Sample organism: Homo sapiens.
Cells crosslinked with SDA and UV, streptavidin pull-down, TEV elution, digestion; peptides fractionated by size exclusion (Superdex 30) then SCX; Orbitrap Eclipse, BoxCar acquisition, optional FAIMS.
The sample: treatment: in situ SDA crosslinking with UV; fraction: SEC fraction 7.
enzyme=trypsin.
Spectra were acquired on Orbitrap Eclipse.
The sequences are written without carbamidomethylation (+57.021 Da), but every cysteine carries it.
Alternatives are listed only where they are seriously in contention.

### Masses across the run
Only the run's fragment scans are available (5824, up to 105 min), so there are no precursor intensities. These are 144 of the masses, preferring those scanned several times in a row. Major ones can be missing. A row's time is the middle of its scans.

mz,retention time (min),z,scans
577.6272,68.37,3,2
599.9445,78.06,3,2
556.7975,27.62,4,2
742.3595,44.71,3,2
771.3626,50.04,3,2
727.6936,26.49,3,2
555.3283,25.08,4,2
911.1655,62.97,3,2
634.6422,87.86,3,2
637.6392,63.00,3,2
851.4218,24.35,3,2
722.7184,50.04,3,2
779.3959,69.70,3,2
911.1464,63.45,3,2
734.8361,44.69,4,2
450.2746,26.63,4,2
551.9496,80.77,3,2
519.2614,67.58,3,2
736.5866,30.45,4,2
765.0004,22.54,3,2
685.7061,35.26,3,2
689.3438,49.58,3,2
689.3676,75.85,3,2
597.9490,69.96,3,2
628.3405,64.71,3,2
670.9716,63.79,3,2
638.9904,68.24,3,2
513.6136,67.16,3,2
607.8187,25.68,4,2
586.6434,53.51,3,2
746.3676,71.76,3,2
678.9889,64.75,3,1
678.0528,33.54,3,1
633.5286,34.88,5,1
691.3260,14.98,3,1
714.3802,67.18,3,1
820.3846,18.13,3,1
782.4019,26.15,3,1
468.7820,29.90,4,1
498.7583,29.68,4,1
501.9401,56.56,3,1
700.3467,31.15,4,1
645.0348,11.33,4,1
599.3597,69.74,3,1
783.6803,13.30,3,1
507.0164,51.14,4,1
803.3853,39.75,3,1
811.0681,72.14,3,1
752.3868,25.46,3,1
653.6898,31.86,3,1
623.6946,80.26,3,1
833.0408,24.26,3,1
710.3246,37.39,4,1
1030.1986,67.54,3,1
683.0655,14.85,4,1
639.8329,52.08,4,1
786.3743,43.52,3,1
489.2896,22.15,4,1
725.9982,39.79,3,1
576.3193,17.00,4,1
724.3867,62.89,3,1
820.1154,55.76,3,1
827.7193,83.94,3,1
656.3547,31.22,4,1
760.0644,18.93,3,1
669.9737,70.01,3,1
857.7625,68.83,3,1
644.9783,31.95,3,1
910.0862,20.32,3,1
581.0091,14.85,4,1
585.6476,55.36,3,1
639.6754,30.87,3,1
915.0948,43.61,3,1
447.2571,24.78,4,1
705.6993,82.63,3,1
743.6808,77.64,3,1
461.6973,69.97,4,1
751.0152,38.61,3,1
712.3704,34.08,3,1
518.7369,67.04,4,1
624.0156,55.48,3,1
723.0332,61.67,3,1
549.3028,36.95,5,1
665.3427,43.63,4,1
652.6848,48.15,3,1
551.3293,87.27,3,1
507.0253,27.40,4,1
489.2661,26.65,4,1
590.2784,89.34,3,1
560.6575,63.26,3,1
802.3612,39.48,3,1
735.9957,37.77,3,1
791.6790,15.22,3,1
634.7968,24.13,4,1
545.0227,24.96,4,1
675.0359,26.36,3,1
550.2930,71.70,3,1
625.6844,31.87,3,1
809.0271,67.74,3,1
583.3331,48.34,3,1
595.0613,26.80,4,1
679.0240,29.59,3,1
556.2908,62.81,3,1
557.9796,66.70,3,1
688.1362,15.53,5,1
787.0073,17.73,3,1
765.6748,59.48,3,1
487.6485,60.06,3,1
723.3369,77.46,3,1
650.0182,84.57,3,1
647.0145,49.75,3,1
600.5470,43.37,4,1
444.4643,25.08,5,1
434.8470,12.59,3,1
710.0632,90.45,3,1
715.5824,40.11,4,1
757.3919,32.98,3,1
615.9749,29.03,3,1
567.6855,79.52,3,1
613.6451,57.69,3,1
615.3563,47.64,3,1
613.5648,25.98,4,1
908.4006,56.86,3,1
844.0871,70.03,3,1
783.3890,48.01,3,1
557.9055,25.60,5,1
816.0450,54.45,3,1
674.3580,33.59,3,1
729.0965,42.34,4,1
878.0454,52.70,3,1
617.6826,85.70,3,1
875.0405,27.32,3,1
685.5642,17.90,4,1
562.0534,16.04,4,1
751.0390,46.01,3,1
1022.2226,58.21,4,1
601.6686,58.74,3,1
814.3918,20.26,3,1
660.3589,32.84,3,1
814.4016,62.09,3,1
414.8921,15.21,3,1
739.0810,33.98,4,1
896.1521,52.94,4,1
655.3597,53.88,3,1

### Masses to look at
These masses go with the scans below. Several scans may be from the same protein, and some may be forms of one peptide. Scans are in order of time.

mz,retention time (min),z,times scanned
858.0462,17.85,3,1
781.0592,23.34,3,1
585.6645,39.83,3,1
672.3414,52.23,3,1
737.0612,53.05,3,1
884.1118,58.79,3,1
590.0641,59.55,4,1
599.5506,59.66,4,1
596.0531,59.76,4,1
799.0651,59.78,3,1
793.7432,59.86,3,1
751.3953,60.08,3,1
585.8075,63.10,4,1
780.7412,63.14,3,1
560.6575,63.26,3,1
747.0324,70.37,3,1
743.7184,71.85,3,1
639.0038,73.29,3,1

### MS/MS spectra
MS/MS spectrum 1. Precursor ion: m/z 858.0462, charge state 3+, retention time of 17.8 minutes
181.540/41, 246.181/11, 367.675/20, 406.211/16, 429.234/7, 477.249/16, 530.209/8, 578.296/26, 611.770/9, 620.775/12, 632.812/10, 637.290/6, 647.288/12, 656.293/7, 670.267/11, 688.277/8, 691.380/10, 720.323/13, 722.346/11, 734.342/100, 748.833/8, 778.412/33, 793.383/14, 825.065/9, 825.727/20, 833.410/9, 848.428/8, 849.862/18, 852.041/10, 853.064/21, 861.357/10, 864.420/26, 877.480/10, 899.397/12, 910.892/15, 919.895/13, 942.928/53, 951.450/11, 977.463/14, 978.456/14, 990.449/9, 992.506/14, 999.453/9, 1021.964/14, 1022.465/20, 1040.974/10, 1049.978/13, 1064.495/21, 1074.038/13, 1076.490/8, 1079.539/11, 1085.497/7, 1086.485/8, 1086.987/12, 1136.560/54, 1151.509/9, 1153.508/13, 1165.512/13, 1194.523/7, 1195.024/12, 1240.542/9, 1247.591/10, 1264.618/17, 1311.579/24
Fragment assignments: {"734.342": "y8", "942.928": "y20 2+", "1064.495": "y12", "367.675": "y8 2+", "1022.465": "y22 2+ iso1", "1021.964": "y22 2+", "978.456": "y21 2+", "977.463": "y11", "1153.508": "b12-H2O", "1086.987": "y23 2+ iso1", "1195.024": "y25 2+ iso1", "670.267": "b7-H2O", "852.041": "parent-H2O 3+", "833.410": "y9", "1086.485": "y23 2+", "688.277": "b7", "530.209": "b5", "1194.523": "y25 2+", "637.290": "y7"}
Likeliest peptide: SPSEESAPTTSPESVSGSVPSSGSSGR with a sodium ion in place of a proton (+21.982 Da) (unlocalised) - tentative
Protein: UV excision repair protein RAD23 homolog A (RAD23A, P54725), if the peptide is right

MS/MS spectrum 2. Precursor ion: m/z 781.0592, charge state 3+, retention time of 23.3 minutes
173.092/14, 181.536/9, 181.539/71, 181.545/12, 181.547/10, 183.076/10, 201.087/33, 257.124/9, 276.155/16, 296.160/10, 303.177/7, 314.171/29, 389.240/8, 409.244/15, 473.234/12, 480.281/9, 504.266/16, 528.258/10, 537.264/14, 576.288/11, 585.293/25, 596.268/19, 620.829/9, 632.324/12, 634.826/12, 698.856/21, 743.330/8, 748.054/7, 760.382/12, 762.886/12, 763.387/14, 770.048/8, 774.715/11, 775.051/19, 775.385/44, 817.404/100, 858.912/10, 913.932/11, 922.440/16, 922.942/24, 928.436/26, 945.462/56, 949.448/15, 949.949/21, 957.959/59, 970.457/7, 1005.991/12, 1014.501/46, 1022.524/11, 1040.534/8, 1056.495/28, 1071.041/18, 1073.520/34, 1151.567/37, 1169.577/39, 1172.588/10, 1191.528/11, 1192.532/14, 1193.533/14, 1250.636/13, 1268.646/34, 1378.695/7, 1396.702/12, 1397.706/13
Fragment assignments: {"817.404": "y7", "957.959": "y16 2+", "945.462": "y8", "1014.501": "y17 2+", "775.385": "parent-NH3 3+", "1169.577": "b10", "1151.567": "b10-H2O", "1073.520": "y9", "1268.646": "b11", "201.087": "b2", "314.171": "b3", "1056.495": "y9-NH3", "928.436": "y8-NH3", "585.293": "b10 2+", "922.942": "y15 2+ iso1", "949.949": "y16-NH3 2+ iso1", "698.856": "b12 2+", "775.051": "parent-H2O 3+", "1071.041": "y18 2+", "276.155": "y2", "922.440": "y15 2+", "504.266": "y4", "949.448": "y16-NH3 2+", "409.244": "b4-H2O", "763.387": "b13 2+ iso1", "537.264": "y9 2+", "173.092": "a2", "1250.636": "b11-H2O", "1397.706": "b12 iso1", "1396.702": "b12", "632.324": "y5", "473.234": "y8 2+", "762.886": "b13 2+", "634.826": "b11 2+", "760.382": "y6", "1005.991": "y17-NH3 2+", "576.288": "b10-H2O 2+", "913.932": "y15-NH3 2+", "1022.524": "b9-H2O", "528.258": "y9-H2O 2+", "296.160": "b3-H2O", "1172.588": "y10", "183.076": "b2-H2O", "257.124": "QQ internal", "480.281": "b5-H2O", "1040.534": "b9", "389.240": "y3", "1378.695": "b12-H2O"}
Likeliest peptide: EALLAQREEEVQQGQQDLEK - confident
Protein: A-kinase anchor protein 13 (AKAP13, Q12802)

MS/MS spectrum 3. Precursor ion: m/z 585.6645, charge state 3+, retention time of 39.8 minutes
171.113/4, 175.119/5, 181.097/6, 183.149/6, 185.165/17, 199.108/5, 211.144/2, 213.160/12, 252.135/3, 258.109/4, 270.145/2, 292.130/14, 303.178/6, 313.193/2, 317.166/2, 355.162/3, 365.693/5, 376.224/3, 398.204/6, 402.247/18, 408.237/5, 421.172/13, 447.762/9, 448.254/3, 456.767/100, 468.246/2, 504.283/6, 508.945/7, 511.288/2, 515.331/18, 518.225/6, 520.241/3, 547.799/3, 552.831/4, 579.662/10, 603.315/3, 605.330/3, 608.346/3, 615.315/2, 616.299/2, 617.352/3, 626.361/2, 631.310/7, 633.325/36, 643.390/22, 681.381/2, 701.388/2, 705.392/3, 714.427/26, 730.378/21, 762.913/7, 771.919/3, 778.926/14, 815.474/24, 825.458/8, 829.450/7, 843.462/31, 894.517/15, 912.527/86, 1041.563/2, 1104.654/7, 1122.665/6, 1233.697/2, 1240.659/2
Fragment assignments: {"456.767": "y8 2+", "912.527": "y8", "633.325": "b5", "843.462": "b7", "714.427": "y6", "815.474": "y7", "643.390": "y5", "730.378": "b6", "402.247": "y3", "515.331": "y4", "185.165": "a2", "894.517": "y8-H2O", "292.130": "YQ internal", "421.172": "YQE internal", "213.160": "b2", "579.662": "parent-H2O 3+", "447.762": "y8-H2O 2+", "825.458": "b7-H2O", "762.913": "y13-H2O 2+", "1104.654": "y10-H2O", "504.283": "b4", "398.204": "PTAQ internal", "1122.665": "y10", "303.178": "y2", "183.149": "PI-CO internal", "181.097": "PT-H2O internal", "518.225": "YQEP internal", "199.108": "PT internal", "408.237": "y7 2+", "175.119": "y1", "171.113": "PT-CO internal", "552.831": "y10-H2O 2+", "258.109": "QE internal", "252.135": "PTA-H2O internal", "520.241": "VYQE internal", "605.330": "a5", "376.224": "b3", "608.346": "PIPTAQ internal", "355.162": "QEP internal", "617.352": "y11-H2O 2+", "448.254": "y8-NH3 2+", "771.919": "y13 2+", "626.361": "y11 2+", "1240.659": "b11", "615.315": "b5-H2O", "211.144": "PI internal", "511.288": "PTAQL internal", "1233.697": "y11-H2O", "468.246": "QEPI internal", "616.299": "b5-NH3", "1041.563": "b9", "270.145": "PTA internal", "681.381": "y12-H2O 2+"}
Likeliest peptide: LVYQEPIPTAQLVQR - confident
Protein: Proteasome subunit alpha type-2 (PSMA2, P25787)

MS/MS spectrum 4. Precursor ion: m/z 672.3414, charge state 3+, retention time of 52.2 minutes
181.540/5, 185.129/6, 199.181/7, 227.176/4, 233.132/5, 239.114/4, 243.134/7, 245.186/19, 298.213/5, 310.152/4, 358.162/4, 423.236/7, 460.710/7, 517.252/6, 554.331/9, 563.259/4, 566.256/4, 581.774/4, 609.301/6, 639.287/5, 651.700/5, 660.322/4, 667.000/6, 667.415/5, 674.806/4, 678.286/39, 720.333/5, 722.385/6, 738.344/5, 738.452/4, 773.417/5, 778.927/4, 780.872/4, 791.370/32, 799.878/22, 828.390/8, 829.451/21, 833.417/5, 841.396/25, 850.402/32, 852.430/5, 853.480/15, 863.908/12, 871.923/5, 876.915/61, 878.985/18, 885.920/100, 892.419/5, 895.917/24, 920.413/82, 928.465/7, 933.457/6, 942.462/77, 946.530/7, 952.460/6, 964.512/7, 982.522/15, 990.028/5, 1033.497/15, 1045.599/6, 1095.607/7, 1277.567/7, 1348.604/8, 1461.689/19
Fragment assignments: {"885.920": "b15 2+", "920.413": "b7", "942.462": "b16 2+", "876.915": "b15-H2O 2+", "678.286": "b5", "850.402": "b14 2+", "791.370": "b6", "841.396": "b14-H2O 2+", "799.878": "b13 2+", "1461.689": "b12", "245.186": "y2", "1033.497": "b8", "982.522": "y9", "853.480": "y8", "554.331": "y5", "1348.604": "b11", "964.512": "y9-H2O", "460.710": "b7 2+", "243.134": "LE internal", "1095.607": "y10", "423.236": "AIHT internal", "1277.567": "b10", "517.252": "b8 2+", "933.457": "b16-H2O 2+", "185.129": "AI internal", "639.287": "b10 2+", "892.419": "a7", "667.415": "y6", "298.213": "y3-H2O", "358.162": "EDL internal", "738.452": "y7", "227.176": "y2-H2O", "581.774": "b9 2+", "674.806": "b11 2+", "239.114": "HT internal", "563.259": "b4", "310.152": "HTA internal"}
Likeliest peptide: RYNEDLELEDAIHTAIL - confident
Protein: Proteasome subunit alpha type-2 (PSMA2, P25787)

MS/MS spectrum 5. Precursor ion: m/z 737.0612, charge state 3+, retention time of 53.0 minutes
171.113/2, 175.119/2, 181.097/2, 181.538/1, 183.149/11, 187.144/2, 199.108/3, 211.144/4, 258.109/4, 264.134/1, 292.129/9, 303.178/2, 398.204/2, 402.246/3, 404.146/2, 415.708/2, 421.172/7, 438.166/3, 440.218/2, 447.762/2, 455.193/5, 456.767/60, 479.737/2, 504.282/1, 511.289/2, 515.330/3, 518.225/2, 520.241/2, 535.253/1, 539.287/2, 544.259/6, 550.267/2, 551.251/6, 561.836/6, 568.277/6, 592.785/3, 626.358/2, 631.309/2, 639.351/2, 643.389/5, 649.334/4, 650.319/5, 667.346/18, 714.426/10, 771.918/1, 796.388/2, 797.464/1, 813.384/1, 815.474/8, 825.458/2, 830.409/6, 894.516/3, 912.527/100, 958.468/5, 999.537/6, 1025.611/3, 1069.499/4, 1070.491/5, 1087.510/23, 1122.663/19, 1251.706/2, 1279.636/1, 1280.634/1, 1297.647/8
Relative to scan 3, the neutral mass is about 454.19 Da heavier. Shared peaks include scan 3's y5, y6, y7, y8, y8 2+, y10, y11 2+ and y13 2+. Shifted by that mass: scan 3's b2 to 667.346 (b5 here), b3 to 830.409 (b6 here), b4 to 958.468 (b7 here), b5 to 1087.510 (b8 here), b7 to 1297.647 (b10 here).
Fragment assignments: {"912.527": "y8", "456.767": "y8 2+", "1087.510": "b8", "1122.663": "y10", "667.346": "b5", "183.149": "PI-CO internal", "714.426": "y6", "292.129": "b2", "815.474": "y7", "1297.647": "b10", "421.172": "YQE internal", "561.836": "y10 2+", "830.409": "b6", "568.277": "b4", "551.251": "b4-NH3", "958.468": "b7", "1070.491": "b8-NH3", "455.193": "b3", "650.319": "b5-NH3", "643.389": "y5", "649.334": "b5-H2O", "211.144": "PI internal", "1069.499": "b8-H2O", "258.109": "QE internal", "515.330": "y4", "402.246": "y3", "438.166": "b3-NH3", "894.516": "y8-H2O", "1025.611": "y9", "199.108": "PT internal", "639.351": "a5", "1251.706": "y11", "303.178": "y2", "518.225": "YQEP internal", "447.762": "y8-H2O 2+", "181.097": "PT-H2O internal", "398.204": "PTAQ internal", "175.119": "y1", "171.113": "PT-CO internal", "440.218": "YYL internal", "539.287": "YYLV internal", "550.267": "b4-H2O", "511.289": "PTAQL internal", "520.241": "VYQE internal", "626.358": "y11 2+", "1280.634": "b10-H2O iso1", "771.918": "y13 2+", "264.134": "a2", "1279.636": "b10-H2O", "504.282": "LVYQ internal", "813.384": "b6-NH3", "797.464": "y7-H2O"}
Likeliest peptide: QYYLVYQEPIPTAQLVQR - confident
Protein: Proteasome subunit alpha type-2 (PSMA2, P25787)

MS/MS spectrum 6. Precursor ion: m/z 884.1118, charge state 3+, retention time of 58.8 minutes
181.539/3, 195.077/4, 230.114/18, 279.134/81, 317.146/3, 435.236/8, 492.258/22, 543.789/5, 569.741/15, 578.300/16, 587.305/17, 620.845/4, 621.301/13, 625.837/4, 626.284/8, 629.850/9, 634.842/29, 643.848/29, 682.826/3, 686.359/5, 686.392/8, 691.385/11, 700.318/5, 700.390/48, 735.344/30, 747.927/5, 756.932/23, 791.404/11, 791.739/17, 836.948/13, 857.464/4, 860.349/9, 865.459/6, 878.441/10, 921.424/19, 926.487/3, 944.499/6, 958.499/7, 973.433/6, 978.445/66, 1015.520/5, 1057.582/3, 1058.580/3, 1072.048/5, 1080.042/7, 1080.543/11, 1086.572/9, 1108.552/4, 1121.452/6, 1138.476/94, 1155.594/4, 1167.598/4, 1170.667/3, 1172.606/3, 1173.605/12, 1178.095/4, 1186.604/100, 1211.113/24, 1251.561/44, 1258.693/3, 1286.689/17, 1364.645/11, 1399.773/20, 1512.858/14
Fragment assignments: -
Likeliest peptide: unidentified

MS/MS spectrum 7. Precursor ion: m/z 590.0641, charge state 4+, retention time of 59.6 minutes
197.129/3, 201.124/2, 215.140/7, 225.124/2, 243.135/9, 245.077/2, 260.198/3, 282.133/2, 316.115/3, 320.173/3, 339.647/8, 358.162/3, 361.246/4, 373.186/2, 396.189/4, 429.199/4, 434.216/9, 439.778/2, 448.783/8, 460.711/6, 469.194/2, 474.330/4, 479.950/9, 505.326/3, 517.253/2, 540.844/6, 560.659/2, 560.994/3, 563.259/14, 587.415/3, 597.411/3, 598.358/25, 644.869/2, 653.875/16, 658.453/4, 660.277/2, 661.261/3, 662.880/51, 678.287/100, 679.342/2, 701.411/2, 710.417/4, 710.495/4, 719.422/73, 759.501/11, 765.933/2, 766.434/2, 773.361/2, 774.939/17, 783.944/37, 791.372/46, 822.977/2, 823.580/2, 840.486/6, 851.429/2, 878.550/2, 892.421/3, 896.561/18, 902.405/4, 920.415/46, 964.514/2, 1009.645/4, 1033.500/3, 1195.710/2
Against scan 4, the neutral mass is about 342.22 Da heavier. The peaks in common include that scan's b4, b5, b6, b7, b7 2+, b8 and b8 2+. Shifted by that mass: that scan's y2 to 587.415 (y5 here), y5 to 896.561 (y8 here), y6 to 1009.645 (y9 here), y8 to 1195.710 (y11 here).
Fragment assignments: {"678.287": "b5", "719.422": "y13 2+", "662.880": "y12 2+", "920.415": "b7", "791.372": "b6", "783.944": "y14 2+", "598.358": "y11 2+", "896.561": "y8", "774.939": "y14-H2O 2+", "653.875": "y12-H2O 2+", "563.259": "b4", "759.501": "y7", "479.950": "y13 3+", "434.216": "b3", "243.135": "LE internal", "339.647": "b5 2+", "448.783": "y8 2+", "215.140": "LT internal", "540.844": "y10 2+", "840.486": "y15 2+", "460.711": "b7 2+", "710.417": "y13-H2O 2+", "429.199": "LEDA internal", "396.189": "b6 2+", "361.246": "y3", "658.453": "y6", "902.405": "b7-H2O", "474.330": "y4", "1009.645": "y9", "260.198": "y2", "197.129": "LT-H2O internal", "505.326": "y9 2+", "358.162": "EDL internal", "316.115": "EDA internal", "1033.500": "b8", "892.421": "a7", "320.173": "b2", "661.261": "b5-NH3", "560.994": "y15 3+ iso1", "587.415": "y5", "282.133": "b4 2+", "660.277": "b5-H2O", "439.778": "y8-H2O 2+", "560.659": "y15 3+", "1195.710": "y11", "245.077": "ED internal", "225.124": "LE-H2O internal", "517.253": "b8 2+", "773.361": "b6-H2O", "878.550": "y8-H2O"}
Likeliest peptide: RYNEDLELEDAIHTAILTLK - confident
Protein: Proteasome subunit alpha type-2 (PSMA2, P25787)

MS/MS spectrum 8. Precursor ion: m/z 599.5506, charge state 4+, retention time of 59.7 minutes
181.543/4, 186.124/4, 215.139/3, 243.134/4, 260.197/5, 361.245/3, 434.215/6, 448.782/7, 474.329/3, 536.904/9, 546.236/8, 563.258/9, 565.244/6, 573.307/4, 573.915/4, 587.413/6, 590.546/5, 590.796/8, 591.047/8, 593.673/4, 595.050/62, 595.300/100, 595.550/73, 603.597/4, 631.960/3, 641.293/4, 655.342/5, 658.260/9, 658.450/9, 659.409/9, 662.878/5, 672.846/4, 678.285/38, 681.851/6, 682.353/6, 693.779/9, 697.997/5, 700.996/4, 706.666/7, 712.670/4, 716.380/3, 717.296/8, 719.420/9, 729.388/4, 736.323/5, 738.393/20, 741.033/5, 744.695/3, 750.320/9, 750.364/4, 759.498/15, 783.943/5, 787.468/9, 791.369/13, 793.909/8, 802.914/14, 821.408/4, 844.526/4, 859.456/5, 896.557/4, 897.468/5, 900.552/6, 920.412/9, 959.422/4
Relative to scan 7, the neutral mass is about 37.95 Da heavier. Shared peaks include scan 7's y2, y3, y4, y5, y6, y7, y8 and y8 2+. Shifted by that mass, divided by the ion's charge: that scan's y12 2+ to 681.851, y13 2+ to 738.393, y14 2+ to 802.914, y15 2+ to 859.456, y15 3+ to 573.307.
Fragment assignments: {"595.300": "parent-NH3 4+", "595.550": "parent-NH3 4+ iso1", "595.050": "parent-H2O 4+", "678.285": "b5", "738.393": "y13 2+", "759.498": "y7", "802.914": "y14 2+", "791.369": "b6", "693.779": "b11 2+", "750.320": "b12 2+", "920.412": "b7", "658.450": "y6", "563.258": "b4", "658.260": "b10 2+", "546.236": "b13 3+", "793.909": "y14-H2O 2+", "448.782": "y8 2+", "434.215": "b3", "682.353": "y12 2+ iso1", "681.851": "y12 2+", "587.413": "y5", "260.197": "y2", "859.456": "y15 2+", "729.388": "y13-H2O 2+", "896.557": "y8", "750.364": "b19 3+", "603.597": "b15 3+", "243.134": "LE internal", "712.670": "b18 3+", "672.846": "y12-H2O 2+", "641.293": "b16 3+", "573.307": "y15 3+", "474.329": "y4", "361.245": "y3", "215.139": "LT internal"}
Likeliest peptide: RYNEDLELEDAIHTAILTLK, carrying a calcium ion in place of two protons (+37.947 Da) at an undetermined site - fairly confident
Protein: Proteasome subunit alpha type-2 (PSMA2, P25787)

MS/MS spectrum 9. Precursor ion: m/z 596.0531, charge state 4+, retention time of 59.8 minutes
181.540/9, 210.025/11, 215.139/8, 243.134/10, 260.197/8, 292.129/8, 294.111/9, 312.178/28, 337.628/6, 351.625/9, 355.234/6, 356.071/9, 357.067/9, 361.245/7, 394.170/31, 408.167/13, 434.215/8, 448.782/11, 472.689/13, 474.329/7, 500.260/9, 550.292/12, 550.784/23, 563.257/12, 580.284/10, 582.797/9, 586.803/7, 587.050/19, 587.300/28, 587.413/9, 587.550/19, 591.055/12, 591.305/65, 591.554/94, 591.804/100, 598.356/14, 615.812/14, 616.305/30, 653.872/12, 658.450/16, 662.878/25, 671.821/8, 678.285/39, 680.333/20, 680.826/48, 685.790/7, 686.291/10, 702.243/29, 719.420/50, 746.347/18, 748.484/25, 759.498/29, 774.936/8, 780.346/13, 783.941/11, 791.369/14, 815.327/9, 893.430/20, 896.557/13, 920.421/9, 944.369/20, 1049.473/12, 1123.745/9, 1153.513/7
Against scan 7, this peptide measures about 23.96 Da heavier. The peaks in common include that scan's y6, y7, y8, y8 2+, y11 2+, y12 2+, y13 2+ and y14 2+. Moved by the same mass, divided by the ion's charge: scan 7's b4 2+ to 294.111, b5 to 702.243, b5 2+ to 351.625, b6 to 815.327, b6 2+ to 408.167.
Fragment assignments: {"591.804": "parent-NH3 4+", "591.554": "parent-H2O 4+", "719.420": "y13 2+", "759.498": "y7", "702.243": "b5", "662.878": "y12 2+", "944.369": "b7", "658.450": "y6", "598.356": "y11 2+", "408.167": "b6 2+", "472.689": "b7 2+", "896.557": "y8", "653.872": "y12-H2O 2+", "783.941": "y14 2+", "448.782": "y8 2+", "243.134": "LE internal", "294.111": "b4 2+", "587.413": "y5", "351.625": "b5 2+", "815.327": "b6", "215.139": "LT internal", "260.197": "y2", "434.215": "b3", "774.936": "y14-H2O 2+", "361.245": "y3", "474.329": "y4"}
Likeliest peptide: RYNEDLELEDAIHTAILTLK, carrying an aluminium ion in place of three protons (+23.958 Da) at an undetermined site - fairly confident
Protein: Proteasome subunit alpha type-2 (PSMA2, P25787)

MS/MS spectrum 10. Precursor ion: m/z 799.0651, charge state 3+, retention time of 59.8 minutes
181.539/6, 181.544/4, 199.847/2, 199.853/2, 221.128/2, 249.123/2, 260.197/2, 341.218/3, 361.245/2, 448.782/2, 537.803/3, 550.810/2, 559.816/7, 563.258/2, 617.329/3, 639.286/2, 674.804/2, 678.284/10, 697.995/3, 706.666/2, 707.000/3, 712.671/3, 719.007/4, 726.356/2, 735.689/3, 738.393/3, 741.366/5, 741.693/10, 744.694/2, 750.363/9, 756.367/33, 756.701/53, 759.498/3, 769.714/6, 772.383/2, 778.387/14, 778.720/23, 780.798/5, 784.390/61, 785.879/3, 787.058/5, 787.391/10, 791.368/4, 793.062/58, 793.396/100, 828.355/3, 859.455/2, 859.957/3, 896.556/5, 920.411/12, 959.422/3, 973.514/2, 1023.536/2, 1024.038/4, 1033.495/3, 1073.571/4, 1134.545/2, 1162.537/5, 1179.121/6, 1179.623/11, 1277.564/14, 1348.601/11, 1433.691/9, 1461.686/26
Same neutral mass and time as scan 8, whose b19 3+, y2, y3, y7, y8, y8 2+, y13 2+ and y15 2+ are here too. So it is probably the same peptide, though this scan can't settle it alone.
Fragment assignments: -
Likeliest peptide: unidentified

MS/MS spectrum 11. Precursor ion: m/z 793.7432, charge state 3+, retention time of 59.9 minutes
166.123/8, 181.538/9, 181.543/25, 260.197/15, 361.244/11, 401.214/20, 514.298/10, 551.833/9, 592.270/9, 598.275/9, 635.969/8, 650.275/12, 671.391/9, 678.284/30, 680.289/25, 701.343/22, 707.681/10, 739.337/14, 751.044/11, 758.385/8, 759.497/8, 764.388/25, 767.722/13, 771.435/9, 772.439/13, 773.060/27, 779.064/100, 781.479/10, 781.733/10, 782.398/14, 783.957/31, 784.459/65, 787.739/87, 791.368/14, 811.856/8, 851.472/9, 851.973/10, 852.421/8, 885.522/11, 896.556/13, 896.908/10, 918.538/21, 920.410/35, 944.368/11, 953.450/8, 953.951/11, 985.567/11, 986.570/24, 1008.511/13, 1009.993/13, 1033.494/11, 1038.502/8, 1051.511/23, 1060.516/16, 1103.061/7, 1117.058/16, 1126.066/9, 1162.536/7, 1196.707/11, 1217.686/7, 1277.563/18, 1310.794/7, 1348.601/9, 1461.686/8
Fragment assignments: -
Likeliest peptide: no reliable match

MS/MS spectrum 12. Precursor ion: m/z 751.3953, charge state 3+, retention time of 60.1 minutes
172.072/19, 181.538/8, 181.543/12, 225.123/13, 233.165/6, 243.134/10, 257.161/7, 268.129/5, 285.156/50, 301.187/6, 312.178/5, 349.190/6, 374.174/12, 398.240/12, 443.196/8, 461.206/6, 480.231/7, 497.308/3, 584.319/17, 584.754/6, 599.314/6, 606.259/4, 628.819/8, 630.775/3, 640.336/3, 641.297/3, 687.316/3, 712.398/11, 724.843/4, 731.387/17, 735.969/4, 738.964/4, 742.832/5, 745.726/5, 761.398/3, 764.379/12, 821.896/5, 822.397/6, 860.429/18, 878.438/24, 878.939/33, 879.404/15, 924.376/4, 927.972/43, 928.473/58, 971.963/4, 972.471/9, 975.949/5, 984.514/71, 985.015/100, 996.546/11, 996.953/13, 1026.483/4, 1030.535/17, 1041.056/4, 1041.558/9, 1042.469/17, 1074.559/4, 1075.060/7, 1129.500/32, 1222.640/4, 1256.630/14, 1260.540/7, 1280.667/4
Fragment assignments: {"985.015": "y17 2+ iso1", "984.514": "y17 2+", "928.473": "y16 2+ iso1", "285.156": "b3", "927.972": "y16 2+", "878.939": "y15 2+ iso1", "878.438": "y15 2+", "172.072": "b2", "860.429": "y7", "584.319": "y5", "1030.535": "y9", "731.387": "y6", "1256.630": "y11", "225.123": "LE-H2O internal", "398.240": "b4", "996.546": "b9", "243.134": "LE internal", "1041.558": "y18 2+ iso1", "628.819": "y11 2+", "257.161": "a3", "301.187": "y3", "822.397": "y14 2+ iso1", "821.896": "y14 2+", "745.726": "parent-NH3 3+", "268.129": "b3-NH3", "1041.056": "y18 2+", "1222.640": "b11", "497.308": "b5", "640.336": "b12 2+", "761.398": "b14 2+"}
Likeliest peptide: NGLLVIRDDPEGLEFPWGPK - confident
Protein: Nucleoredoxin (NXN, Q6DKJ4)

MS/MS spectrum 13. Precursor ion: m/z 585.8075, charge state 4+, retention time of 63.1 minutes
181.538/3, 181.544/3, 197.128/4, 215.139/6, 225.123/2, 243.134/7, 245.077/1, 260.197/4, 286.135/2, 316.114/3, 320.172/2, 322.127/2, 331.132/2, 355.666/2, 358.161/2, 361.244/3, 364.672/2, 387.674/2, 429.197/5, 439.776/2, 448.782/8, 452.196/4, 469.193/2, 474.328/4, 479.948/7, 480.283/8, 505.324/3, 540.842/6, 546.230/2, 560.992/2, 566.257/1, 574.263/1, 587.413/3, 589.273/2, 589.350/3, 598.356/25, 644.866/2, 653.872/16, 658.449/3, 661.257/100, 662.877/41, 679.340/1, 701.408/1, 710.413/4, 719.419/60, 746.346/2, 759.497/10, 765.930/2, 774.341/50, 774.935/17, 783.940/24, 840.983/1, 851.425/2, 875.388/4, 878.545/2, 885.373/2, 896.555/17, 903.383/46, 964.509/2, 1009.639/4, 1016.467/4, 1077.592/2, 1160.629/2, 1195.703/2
Against scan 7, the neutral mass is about 17.03 Da lighter. Shared peaks include scan 7's y9 2+, y10 2+, y11, y11 2+, y12 2+, y13 2+, y13 3+ and y14 2+. Moved by the same mass, divided by the ion's charge: scan 7's b4 to 546.230, b5 to 661.257, b5 2+ to 331.132, b6 to 774.341, b6 2+ to 387.674.
Fragment assignments: {"661.257": "b5", "719.419": "y13 2+", "774.341": "b6", "903.383": "b7", "662.877": "y12 2+", "598.356": "y11 2+", "783.940": "y14 2+", "896.555": "y8", "774.935": "y14-H2O 2+", "653.872": "y12-H2O 2+", "759.497": "y7", "480.283": "y13 3+ iso1", "448.782": "y8 2+", "479.948": "y13 3+", "243.134": "LE internal", "215.139": "LT internal", "540.842": "y10 2+", "429.197": "LEDA internal", "452.196": "b7 2+", "710.413": "y13-H2O 2+", "197.128": "LT-H2O internal", "474.328": "y4", "875.388": "a7", "1016.467": "b8", "260.197": "y2", "1009.639": "y9", "361.244": "y3", "658.449": "y6", "505.324": "y9 2+", "316.114": "EDA internal", "587.413": "y5", "589.350": "y11-H2O 2+", "358.161": "EDL internal", "885.373": "b7-H2O", "439.776": "y8-H2O 2+", "1195.703": "y11", "225.123": "LE-H2O internal", "387.674": "b6 2+", "331.132": "b5 2+", "878.545": "y8-H2O", "322.127": "b5-H2O 2+", "546.230": "b4", "746.346": "a6", "320.172": "b2", "245.077": "ED internal"}
Likeliest peptide: RYN[Ammonia-loss]EDLELEDAIHTAILTLK - leaning
Protein: Proteasome subunit alpha type-2 (PSMA2, P25787), if the peptide is right

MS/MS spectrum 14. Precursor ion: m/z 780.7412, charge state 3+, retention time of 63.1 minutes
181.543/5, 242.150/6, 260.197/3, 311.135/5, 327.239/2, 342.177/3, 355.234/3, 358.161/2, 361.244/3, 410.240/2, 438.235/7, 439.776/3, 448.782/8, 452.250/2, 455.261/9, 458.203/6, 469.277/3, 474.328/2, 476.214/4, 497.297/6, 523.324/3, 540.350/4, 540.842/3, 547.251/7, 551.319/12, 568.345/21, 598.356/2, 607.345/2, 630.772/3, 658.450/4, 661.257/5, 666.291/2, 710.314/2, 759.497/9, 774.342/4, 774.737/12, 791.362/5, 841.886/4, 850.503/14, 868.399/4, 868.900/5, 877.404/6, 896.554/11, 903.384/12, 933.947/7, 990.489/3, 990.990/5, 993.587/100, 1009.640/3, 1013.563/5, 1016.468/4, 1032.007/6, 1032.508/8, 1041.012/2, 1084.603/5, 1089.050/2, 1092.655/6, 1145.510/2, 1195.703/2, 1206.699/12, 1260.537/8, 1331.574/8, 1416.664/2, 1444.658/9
Against scan 7, the neutral mass is about 17.03 Da lighter. Shared peaks include scan 7's y6, y7, y8, y8 2+, y9, y10 2+, y11 and y11 2+. Moved by the same mass: scan 7's b5 to 661.257, b6 to 774.342, b7 to 903.384, b8 to 1016.468.
Fragment assignments: {"903.384": "b7", "774.737": "parent-H2O 3+", "896.554": "y8", "759.497": "y7", "1444.658": "b12", "1032.508": "b18-NH3 2+", "1331.574": "b11", "448.782": "y8 2+", "1260.537": "b10", "933.947": "b16 2+", "877.404": "b15 2+", "1032.007": "b18-H2O 2+", "661.257": "b5", "791.362": "b13 2+", "990.990": "b17 2+ iso1", "868.900": "b15-H2O 2+ iso1", "841.886": "b14 2+", "1016.468": "b8", "868.399": "b15-H2O 2+", "658.450": "y6", "774.342": "b6", "990.489": "b17 2+", "260.197": "y2", "439.776": "y8-H2O 2+", "540.842": "y10 2+", "630.772": "b10 2+", "361.244": "y3", "1009.640": "y9", "1195.703": "y11", "1145.510": "b9", "598.356": "y11 2+", "1041.012": "b18 2+", "1416.664": "a12", "474.328": "y4", "1089.050": "b19-NH3 2+", "666.291": "b11 2+", "358.161": "EDL internal"}
Likeliest peptide: RYN[Ammonia-loss]EDLELEDAIHTAILTLK - leaning
Protein: Proteasome subunit alpha type-2 (PSMA2, P25787), if the peptide is right

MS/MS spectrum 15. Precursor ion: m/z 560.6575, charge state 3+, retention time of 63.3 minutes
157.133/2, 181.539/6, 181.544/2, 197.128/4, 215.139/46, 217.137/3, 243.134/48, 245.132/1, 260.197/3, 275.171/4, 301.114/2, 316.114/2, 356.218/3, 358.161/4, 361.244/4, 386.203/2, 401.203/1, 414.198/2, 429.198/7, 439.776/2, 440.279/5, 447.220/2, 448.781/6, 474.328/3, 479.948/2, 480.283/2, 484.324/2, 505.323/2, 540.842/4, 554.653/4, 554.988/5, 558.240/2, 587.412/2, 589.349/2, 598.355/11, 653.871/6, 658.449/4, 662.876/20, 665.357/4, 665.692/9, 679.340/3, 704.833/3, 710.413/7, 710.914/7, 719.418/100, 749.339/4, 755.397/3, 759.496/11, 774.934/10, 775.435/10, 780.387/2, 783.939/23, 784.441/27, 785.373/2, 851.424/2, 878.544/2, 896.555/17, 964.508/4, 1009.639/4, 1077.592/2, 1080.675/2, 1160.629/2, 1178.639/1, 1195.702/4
Compared with scan 7, the neutral mass is about 677.28 Da lighter. Recurring here: that scan's y9 2+, y10 2+, y11, y11 2+, y12 2+, y13 2+, y13 3+ and y14 2+. Shifted by that mass: scan 7's b7 to 243.134 (b2 here), b8 to 356.218 (b3 here).
Fragment assignments: {"719.418": "y13 2+", "243.134": "b2", "215.139": "a2", "784.441": "y14 2+ iso1", "783.939": "y14 2+", "662.876": "y12 2+", "896.555": "y8", "759.496": "y7", "598.355": "y11 2+", "775.435": "y14-H2O 2+ iso1", "774.934": "y14-H2O 2+", "710.914": "y13-H2O 2+ iso1", "710.413": "y13-H2O 2+", "429.198": "LEDA internal", "653.871": "y12-H2O 2+", "448.781": "y8 2+", "554.988": "parent-H2O 3+ iso1", "554.653": "parent-H2O 3+", "540.842": "y10 2+", "1009.639": "y9", "1195.702": "y11", "658.449": "y6", "358.161": "LED internal", "361.244": "y3", "260.197": "y2", "474.328": "y4", "356.218": "b3", "480.283": "y13 3+ iso1", "316.114": "EDA internal", "505.323": "y9 2+", "479.948": "y13 3+", "878.544": "y8-H2O", "439.776": "y8-H2O 2+", "587.412": "y5", "589.349": "y11-H2O 2+", "1080.675": "y10"}
Likeliest peptide: LELEDAIHTAILTLK - confident
Protein: Proteasome subunit alpha type-2 (PSMA2, P25787)

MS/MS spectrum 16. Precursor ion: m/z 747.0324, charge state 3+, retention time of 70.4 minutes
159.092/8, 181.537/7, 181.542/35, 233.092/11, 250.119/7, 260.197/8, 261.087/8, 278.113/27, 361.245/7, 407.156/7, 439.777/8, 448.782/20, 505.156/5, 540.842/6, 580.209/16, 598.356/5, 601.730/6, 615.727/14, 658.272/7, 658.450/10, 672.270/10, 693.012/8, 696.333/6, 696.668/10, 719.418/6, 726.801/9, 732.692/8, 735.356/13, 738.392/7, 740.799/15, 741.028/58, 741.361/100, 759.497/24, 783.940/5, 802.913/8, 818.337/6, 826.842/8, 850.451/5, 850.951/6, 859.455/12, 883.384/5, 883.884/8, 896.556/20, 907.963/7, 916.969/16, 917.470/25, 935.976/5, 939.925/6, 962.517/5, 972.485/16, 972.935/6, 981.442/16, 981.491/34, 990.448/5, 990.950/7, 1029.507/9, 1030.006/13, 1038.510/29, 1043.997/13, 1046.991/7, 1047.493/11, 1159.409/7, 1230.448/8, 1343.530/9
Relative to scan 8, this peptide measures about 156.10 Da lighter. The peaks in common include that scan's y2, y3, y6, y7, y8, y8 2+, y14 2+ and y15 2+. Shifted by that mass: scan 8's b3 to 278.113 (b2 here), b4 to 407.156 (b3 here).
Fragment assignments: {"741.361": "parent-NH3 3+", "741.028": "parent-H2O 3+", "981.491": "y17 2+", "1038.510": "y18 2+", "278.113": "b2", "917.470": "y16 2+ iso1", "759.497": "y7", "448.782": "y8 2+", "896.556": "y8", "972.485": "y17-H2O 2+", "981.442": "b17-H2O 2+", "916.969": "y16 2+", "740.799": "b12 2+", "1030.006": "y18-NH3 2+", "859.455": "y15 2+", "1047.493": "b18 2+ iso1", "658.450": "y6", "1343.530": "b11", "1029.507": "y18-H2O 2+", "261.087": "b2-NH3", "826.842": "b14 2+", "260.197": "y2", "439.777": "y8-H2O 2+", "883.884": "b15 2+ iso1", "1230.448": "b10", "802.913": "y14 2+", "907.963": "y16-H2O 2+", "361.245": "y3", "1159.409": "b9", "990.950": "b17 2+ iso1", "1046.991": "b18 2+", "407.156": "b3", "250.119": "a2", "719.418": "y13 2+", "540.842": "y10 2+", "850.951": "y15-H2O 2+ iso1", "939.925": "b16 2+", "505.156": "b4-NH3", "990.448": "b17 2+", "850.451": "y15-H2O 2+", "883.384": "b15 2+", "598.356": "y11 2+"}
Likeliest peptide: YNEDLELEDAIHTAILTLK plus a calcium ion in place of two protons (+37.947 Da), site not determined - fairly confident
Protein: Proteasome subunit alpha type-2 (PSMA2, P25787)

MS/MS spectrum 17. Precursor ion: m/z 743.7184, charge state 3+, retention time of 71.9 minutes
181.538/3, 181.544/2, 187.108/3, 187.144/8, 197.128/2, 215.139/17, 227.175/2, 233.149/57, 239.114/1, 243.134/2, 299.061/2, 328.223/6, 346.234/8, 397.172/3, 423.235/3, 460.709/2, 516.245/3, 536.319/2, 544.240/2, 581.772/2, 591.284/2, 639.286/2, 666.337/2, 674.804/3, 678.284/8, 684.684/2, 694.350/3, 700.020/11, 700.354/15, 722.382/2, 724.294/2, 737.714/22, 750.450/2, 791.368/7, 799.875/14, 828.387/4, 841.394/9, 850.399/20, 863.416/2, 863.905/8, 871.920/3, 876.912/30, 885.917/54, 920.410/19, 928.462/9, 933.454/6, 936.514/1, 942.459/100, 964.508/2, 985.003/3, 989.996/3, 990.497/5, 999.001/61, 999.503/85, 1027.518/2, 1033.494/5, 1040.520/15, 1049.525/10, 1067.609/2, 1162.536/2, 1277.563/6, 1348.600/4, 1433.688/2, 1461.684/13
Against scan 7, the neutral mass is about 128.09 Da lighter. The peaks in common include that scan's b5, b6, b7, b7 2+ and b8. Shifted by that mass: that scan's y3 to 233.149 (y2 here), y4 to 346.234 (y3 here), y11 to 1067.609 (y10 here).
Fragment assignments: {"942.459": "b16 2+", "999.503": "b17 2+ iso1", "999.001": "b17 2+", "233.149": "y2", "885.917": "b15 2+", "876.912": "b15-H2O 2+", "737.714": "parent-H2O 3+", "850.399": "b14 2+", "920.410": "b7", "215.139": "y2-H2O", "1040.520": "b18-H2O 2+", "799.875": "b13 2+", "1461.684": "b12", "1049.525": "b18 2+", "841.394": "b14-H2O 2+", "346.234": "y3", "678.284": "b5", "791.368": "b6", "328.223": "y3-H2O", "933.454": "b16-H2O 2+", "1277.563": "b10", "1033.494": "b8", "990.497": "b17-NH3 2+", "1348.600": "b11", "423.235": "AIHT internal", "989.996": "b17-H2O 2+", "674.804": "b11 2+", "1433.688": "a12", "639.286": "b10 2+", "1162.536": "b9", "243.134": "LE internal", "581.772": "b9 2+", "460.709": "b7 2+", "1067.609": "y10", "227.175": "IL internal", "750.450": "y7-H2O", "239.114": "HT internal"}
Likeliest peptide: RYNEDLELEDAIHTAILTL - confident
Protein: Proteasome subunit alpha type-2 (PSMA2, P25787)

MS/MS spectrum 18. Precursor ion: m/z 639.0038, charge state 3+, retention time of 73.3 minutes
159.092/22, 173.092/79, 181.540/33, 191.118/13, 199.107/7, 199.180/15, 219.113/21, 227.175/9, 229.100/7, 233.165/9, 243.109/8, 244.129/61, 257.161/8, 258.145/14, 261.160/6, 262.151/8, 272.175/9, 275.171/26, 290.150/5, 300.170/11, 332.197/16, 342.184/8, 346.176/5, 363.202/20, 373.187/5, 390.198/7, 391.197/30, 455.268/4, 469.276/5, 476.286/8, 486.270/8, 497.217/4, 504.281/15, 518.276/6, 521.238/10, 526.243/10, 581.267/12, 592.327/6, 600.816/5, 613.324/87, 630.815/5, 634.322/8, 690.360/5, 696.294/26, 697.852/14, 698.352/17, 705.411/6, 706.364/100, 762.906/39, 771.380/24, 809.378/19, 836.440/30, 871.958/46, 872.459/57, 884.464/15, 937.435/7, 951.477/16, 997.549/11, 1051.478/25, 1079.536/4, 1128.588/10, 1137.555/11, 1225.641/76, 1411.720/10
Fragment assignments: {"706.364": "y11 2+", "613.324": "y10 2+", "173.092": "b2", "1225.641": "y10", "244.129": "b3", "872.459": "y14 2+ iso1", "871.958": "y14 2+", "762.906": "y12 2+", "391.197": "b4", "836.440": "y13 2+", "275.171": "y2", "771.380": "y6", "159.092": "immonium W", "219.113": "AF internal", "363.202": "a4", "698.352": "y11-NH3 2+ iso1", "332.197": "AFI internal", "504.281": "b5", "199.180": "LI-CO internal", "884.464": "y7", "697.852": "y11-NH3 2+", "258.145": "y2-NH3", "191.118": "AF-CO internal", "997.549": "y8", "300.170": "IW internal", "1128.588": "y9", "1411.720": "y11", "521.238": "y4", "233.165": "FI-CO internal", "272.175": "IW-CO internal", "227.175": "LI internal", "342.184": "PML internal", "257.161": "y2-H2O", "634.322": "y5", "476.286": "a5", "486.270": "b5-H2O", "229.100": "PM internal", "390.198": "y3", "705.411": "PMLIHI internal", "518.276": "AFIW internal", "261.160": "FI internal", "592.327": "PMLIH internal", "690.360": "b6", "290.150": "AAF internal", "373.187": "b4-H2O", "455.268": "PMLI internal", "497.217": "HIMD internal"}
Likeliest peptide: TAAFIWPMLIHIMDQK - confident
Protein: ATP-dependent RNA helicase DDX42 (DDX42, Q86XP3)

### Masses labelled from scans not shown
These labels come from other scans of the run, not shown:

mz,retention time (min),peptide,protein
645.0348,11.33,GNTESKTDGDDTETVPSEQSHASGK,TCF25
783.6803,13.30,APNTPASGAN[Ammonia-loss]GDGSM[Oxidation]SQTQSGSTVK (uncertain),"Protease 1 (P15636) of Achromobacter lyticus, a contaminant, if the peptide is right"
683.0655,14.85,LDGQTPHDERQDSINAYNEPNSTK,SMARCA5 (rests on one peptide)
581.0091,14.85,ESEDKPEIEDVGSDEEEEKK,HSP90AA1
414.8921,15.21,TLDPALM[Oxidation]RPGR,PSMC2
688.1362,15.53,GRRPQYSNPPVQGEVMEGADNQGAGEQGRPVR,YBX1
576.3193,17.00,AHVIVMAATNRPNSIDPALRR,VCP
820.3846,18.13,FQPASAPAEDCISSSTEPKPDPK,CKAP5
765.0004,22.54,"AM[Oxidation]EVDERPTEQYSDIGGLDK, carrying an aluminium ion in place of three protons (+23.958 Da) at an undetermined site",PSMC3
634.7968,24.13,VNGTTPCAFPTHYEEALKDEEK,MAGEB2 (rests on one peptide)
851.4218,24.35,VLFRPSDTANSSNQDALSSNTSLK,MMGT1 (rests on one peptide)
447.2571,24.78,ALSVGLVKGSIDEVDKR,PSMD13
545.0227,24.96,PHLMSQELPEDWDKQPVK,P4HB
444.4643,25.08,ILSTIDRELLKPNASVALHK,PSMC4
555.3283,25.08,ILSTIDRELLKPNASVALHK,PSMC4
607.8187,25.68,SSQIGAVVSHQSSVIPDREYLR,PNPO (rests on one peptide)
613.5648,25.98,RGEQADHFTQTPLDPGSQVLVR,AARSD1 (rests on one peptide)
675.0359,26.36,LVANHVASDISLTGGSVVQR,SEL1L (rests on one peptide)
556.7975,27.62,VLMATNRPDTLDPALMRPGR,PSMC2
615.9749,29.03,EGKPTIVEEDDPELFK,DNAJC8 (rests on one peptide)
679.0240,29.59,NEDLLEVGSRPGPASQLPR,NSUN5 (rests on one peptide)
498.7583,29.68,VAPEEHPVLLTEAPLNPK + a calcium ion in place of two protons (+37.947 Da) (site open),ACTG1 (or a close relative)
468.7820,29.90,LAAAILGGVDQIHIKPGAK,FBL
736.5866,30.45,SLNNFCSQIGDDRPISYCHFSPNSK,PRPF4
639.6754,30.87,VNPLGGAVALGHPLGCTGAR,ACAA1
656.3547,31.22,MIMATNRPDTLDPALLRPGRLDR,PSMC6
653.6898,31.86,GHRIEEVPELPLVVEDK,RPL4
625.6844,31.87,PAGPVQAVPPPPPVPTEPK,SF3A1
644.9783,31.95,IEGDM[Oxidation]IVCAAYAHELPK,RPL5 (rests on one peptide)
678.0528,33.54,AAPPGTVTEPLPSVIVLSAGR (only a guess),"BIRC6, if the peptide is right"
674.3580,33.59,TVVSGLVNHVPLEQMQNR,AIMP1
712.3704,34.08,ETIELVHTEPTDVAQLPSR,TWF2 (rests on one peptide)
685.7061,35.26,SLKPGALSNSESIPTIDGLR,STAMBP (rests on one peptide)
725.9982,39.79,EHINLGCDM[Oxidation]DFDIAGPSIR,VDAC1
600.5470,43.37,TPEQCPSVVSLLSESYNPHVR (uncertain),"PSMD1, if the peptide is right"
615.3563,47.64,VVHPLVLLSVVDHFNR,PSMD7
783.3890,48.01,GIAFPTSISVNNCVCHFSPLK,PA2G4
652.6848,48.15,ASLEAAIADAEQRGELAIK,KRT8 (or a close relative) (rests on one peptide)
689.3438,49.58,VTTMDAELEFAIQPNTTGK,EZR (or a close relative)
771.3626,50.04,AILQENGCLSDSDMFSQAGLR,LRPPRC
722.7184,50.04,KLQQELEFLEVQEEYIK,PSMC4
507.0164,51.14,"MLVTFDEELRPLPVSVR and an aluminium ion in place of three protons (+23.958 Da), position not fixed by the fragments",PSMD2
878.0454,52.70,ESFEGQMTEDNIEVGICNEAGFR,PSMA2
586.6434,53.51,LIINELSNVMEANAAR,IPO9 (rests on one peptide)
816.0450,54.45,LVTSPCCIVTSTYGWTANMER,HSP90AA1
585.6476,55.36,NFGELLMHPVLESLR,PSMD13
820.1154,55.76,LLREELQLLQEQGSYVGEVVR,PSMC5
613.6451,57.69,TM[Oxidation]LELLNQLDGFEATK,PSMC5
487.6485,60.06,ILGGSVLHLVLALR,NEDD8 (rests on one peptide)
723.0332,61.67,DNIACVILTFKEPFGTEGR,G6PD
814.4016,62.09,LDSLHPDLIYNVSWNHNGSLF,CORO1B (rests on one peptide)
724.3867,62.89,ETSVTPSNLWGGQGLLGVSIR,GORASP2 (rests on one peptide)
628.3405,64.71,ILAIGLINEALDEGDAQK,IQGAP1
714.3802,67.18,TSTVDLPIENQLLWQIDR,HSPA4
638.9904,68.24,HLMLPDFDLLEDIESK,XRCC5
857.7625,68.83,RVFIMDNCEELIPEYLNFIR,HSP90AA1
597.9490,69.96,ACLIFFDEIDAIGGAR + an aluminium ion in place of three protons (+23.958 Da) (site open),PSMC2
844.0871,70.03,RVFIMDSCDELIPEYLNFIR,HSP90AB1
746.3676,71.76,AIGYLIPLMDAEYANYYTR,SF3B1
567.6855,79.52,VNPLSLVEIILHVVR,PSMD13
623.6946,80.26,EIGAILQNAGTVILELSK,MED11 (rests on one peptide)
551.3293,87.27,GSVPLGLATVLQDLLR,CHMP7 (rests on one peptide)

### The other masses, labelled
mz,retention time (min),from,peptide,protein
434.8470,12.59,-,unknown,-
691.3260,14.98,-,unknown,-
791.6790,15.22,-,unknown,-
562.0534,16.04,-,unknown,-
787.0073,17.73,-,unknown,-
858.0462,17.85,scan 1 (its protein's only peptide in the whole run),SPSEESAPTTSPESVSGSVPSSGSSGR + a sodium ion in place of a proton (+21.982 Da) (site open) (only a guess),"RAD23A, if the peptide is right (rests on one peptide)"
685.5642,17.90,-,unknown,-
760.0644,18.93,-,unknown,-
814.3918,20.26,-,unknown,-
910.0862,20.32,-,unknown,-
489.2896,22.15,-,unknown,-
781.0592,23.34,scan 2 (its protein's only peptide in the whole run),EALLAQREEEVQQGQQDLEK,AKAP13 (rests on one peptide)
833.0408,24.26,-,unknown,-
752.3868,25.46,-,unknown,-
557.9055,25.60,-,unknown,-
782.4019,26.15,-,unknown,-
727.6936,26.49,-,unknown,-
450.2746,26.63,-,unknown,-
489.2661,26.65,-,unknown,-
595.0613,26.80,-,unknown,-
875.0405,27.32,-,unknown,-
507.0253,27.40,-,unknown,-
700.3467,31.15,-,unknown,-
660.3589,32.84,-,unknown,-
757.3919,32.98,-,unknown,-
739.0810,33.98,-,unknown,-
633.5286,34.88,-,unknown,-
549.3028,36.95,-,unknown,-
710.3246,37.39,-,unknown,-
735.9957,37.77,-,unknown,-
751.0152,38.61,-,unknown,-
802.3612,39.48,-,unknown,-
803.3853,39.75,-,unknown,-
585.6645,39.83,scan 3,LVYQEPIPTAQLVQR,PSMA2
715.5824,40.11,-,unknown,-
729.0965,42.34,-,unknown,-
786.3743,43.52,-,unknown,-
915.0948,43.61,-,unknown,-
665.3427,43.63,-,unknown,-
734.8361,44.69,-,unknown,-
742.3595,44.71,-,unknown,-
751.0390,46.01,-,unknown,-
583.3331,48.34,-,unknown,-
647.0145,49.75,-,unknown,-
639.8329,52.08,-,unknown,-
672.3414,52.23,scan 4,RYNEDLELEDAIHTAIL,PSMA2
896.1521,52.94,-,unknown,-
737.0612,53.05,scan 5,QYYLVYQEPIPTAQLVQR,PSMA2
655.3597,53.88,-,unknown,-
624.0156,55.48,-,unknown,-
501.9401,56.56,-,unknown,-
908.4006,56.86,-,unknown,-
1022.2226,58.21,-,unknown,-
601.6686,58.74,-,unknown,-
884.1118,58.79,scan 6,unknown,-
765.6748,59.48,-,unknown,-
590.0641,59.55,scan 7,RYNEDLELEDAIHTAILTLK,PSMA2
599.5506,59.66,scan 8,RYNEDLELEDAIHTAILTLK + a calcium ion in place of two protons (+37.947 Da) (site open),PSMA2
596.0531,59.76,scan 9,RYNEDLELEDAIHTAILTLK + an aluminium ion in place of three protons (+23.958 Da) (site open),PSMA2
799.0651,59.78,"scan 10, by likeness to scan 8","RYNEDLELEDAIHTAILTLK, carrying a calcium ion in place of two protons (+37.947 Da) at an undetermined site",PSMA2
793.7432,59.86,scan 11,unknown,-
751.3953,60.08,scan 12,NGLLVIRDDPEGLEFPWGPK,NXN
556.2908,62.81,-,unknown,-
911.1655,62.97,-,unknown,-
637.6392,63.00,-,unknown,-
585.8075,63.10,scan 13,RYN[Ammonia-loss]EDLELEDAIHTAILTLK (uncertain),"PSMA2, if the peptide is right"
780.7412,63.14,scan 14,RYN[Ammonia-loss]EDLELEDAIHTAILTLK (uncertain),"PSMA2, if the peptide is right"
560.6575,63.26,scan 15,LELEDAIHTAILTLK,PSMA2
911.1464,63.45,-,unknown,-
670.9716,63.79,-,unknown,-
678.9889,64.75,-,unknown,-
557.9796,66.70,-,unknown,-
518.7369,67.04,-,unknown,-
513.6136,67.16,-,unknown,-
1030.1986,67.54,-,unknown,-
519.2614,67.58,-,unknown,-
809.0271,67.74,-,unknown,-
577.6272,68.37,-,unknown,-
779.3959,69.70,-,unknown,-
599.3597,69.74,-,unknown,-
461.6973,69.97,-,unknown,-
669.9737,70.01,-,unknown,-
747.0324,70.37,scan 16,YNEDLELEDAIHTAILTLK + a calcium ion in place of two protons (+37.947 Da) (site open),PSMA2
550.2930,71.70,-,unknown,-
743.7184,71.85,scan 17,RYNEDLELEDAIHTAILTL,PSMA2
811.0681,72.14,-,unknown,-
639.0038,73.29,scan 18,TAAFIWPMLIHIMDQK,DDX42
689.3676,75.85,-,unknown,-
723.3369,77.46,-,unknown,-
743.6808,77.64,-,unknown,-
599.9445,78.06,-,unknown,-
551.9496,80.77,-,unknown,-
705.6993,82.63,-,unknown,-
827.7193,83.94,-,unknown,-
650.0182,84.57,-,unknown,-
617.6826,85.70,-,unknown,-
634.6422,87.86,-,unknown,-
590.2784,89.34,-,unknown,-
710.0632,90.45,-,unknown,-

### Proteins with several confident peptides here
- Scans 3, 4, 5, 7, 8, 9, 15, 16 and 17: 7 peptides of Proteasome subunit alpha type-2 (PSMA2, P25787). These scans cover residues 96-113 and 177-196 of its 234 residues. Scans 13 and 14 may belong here too.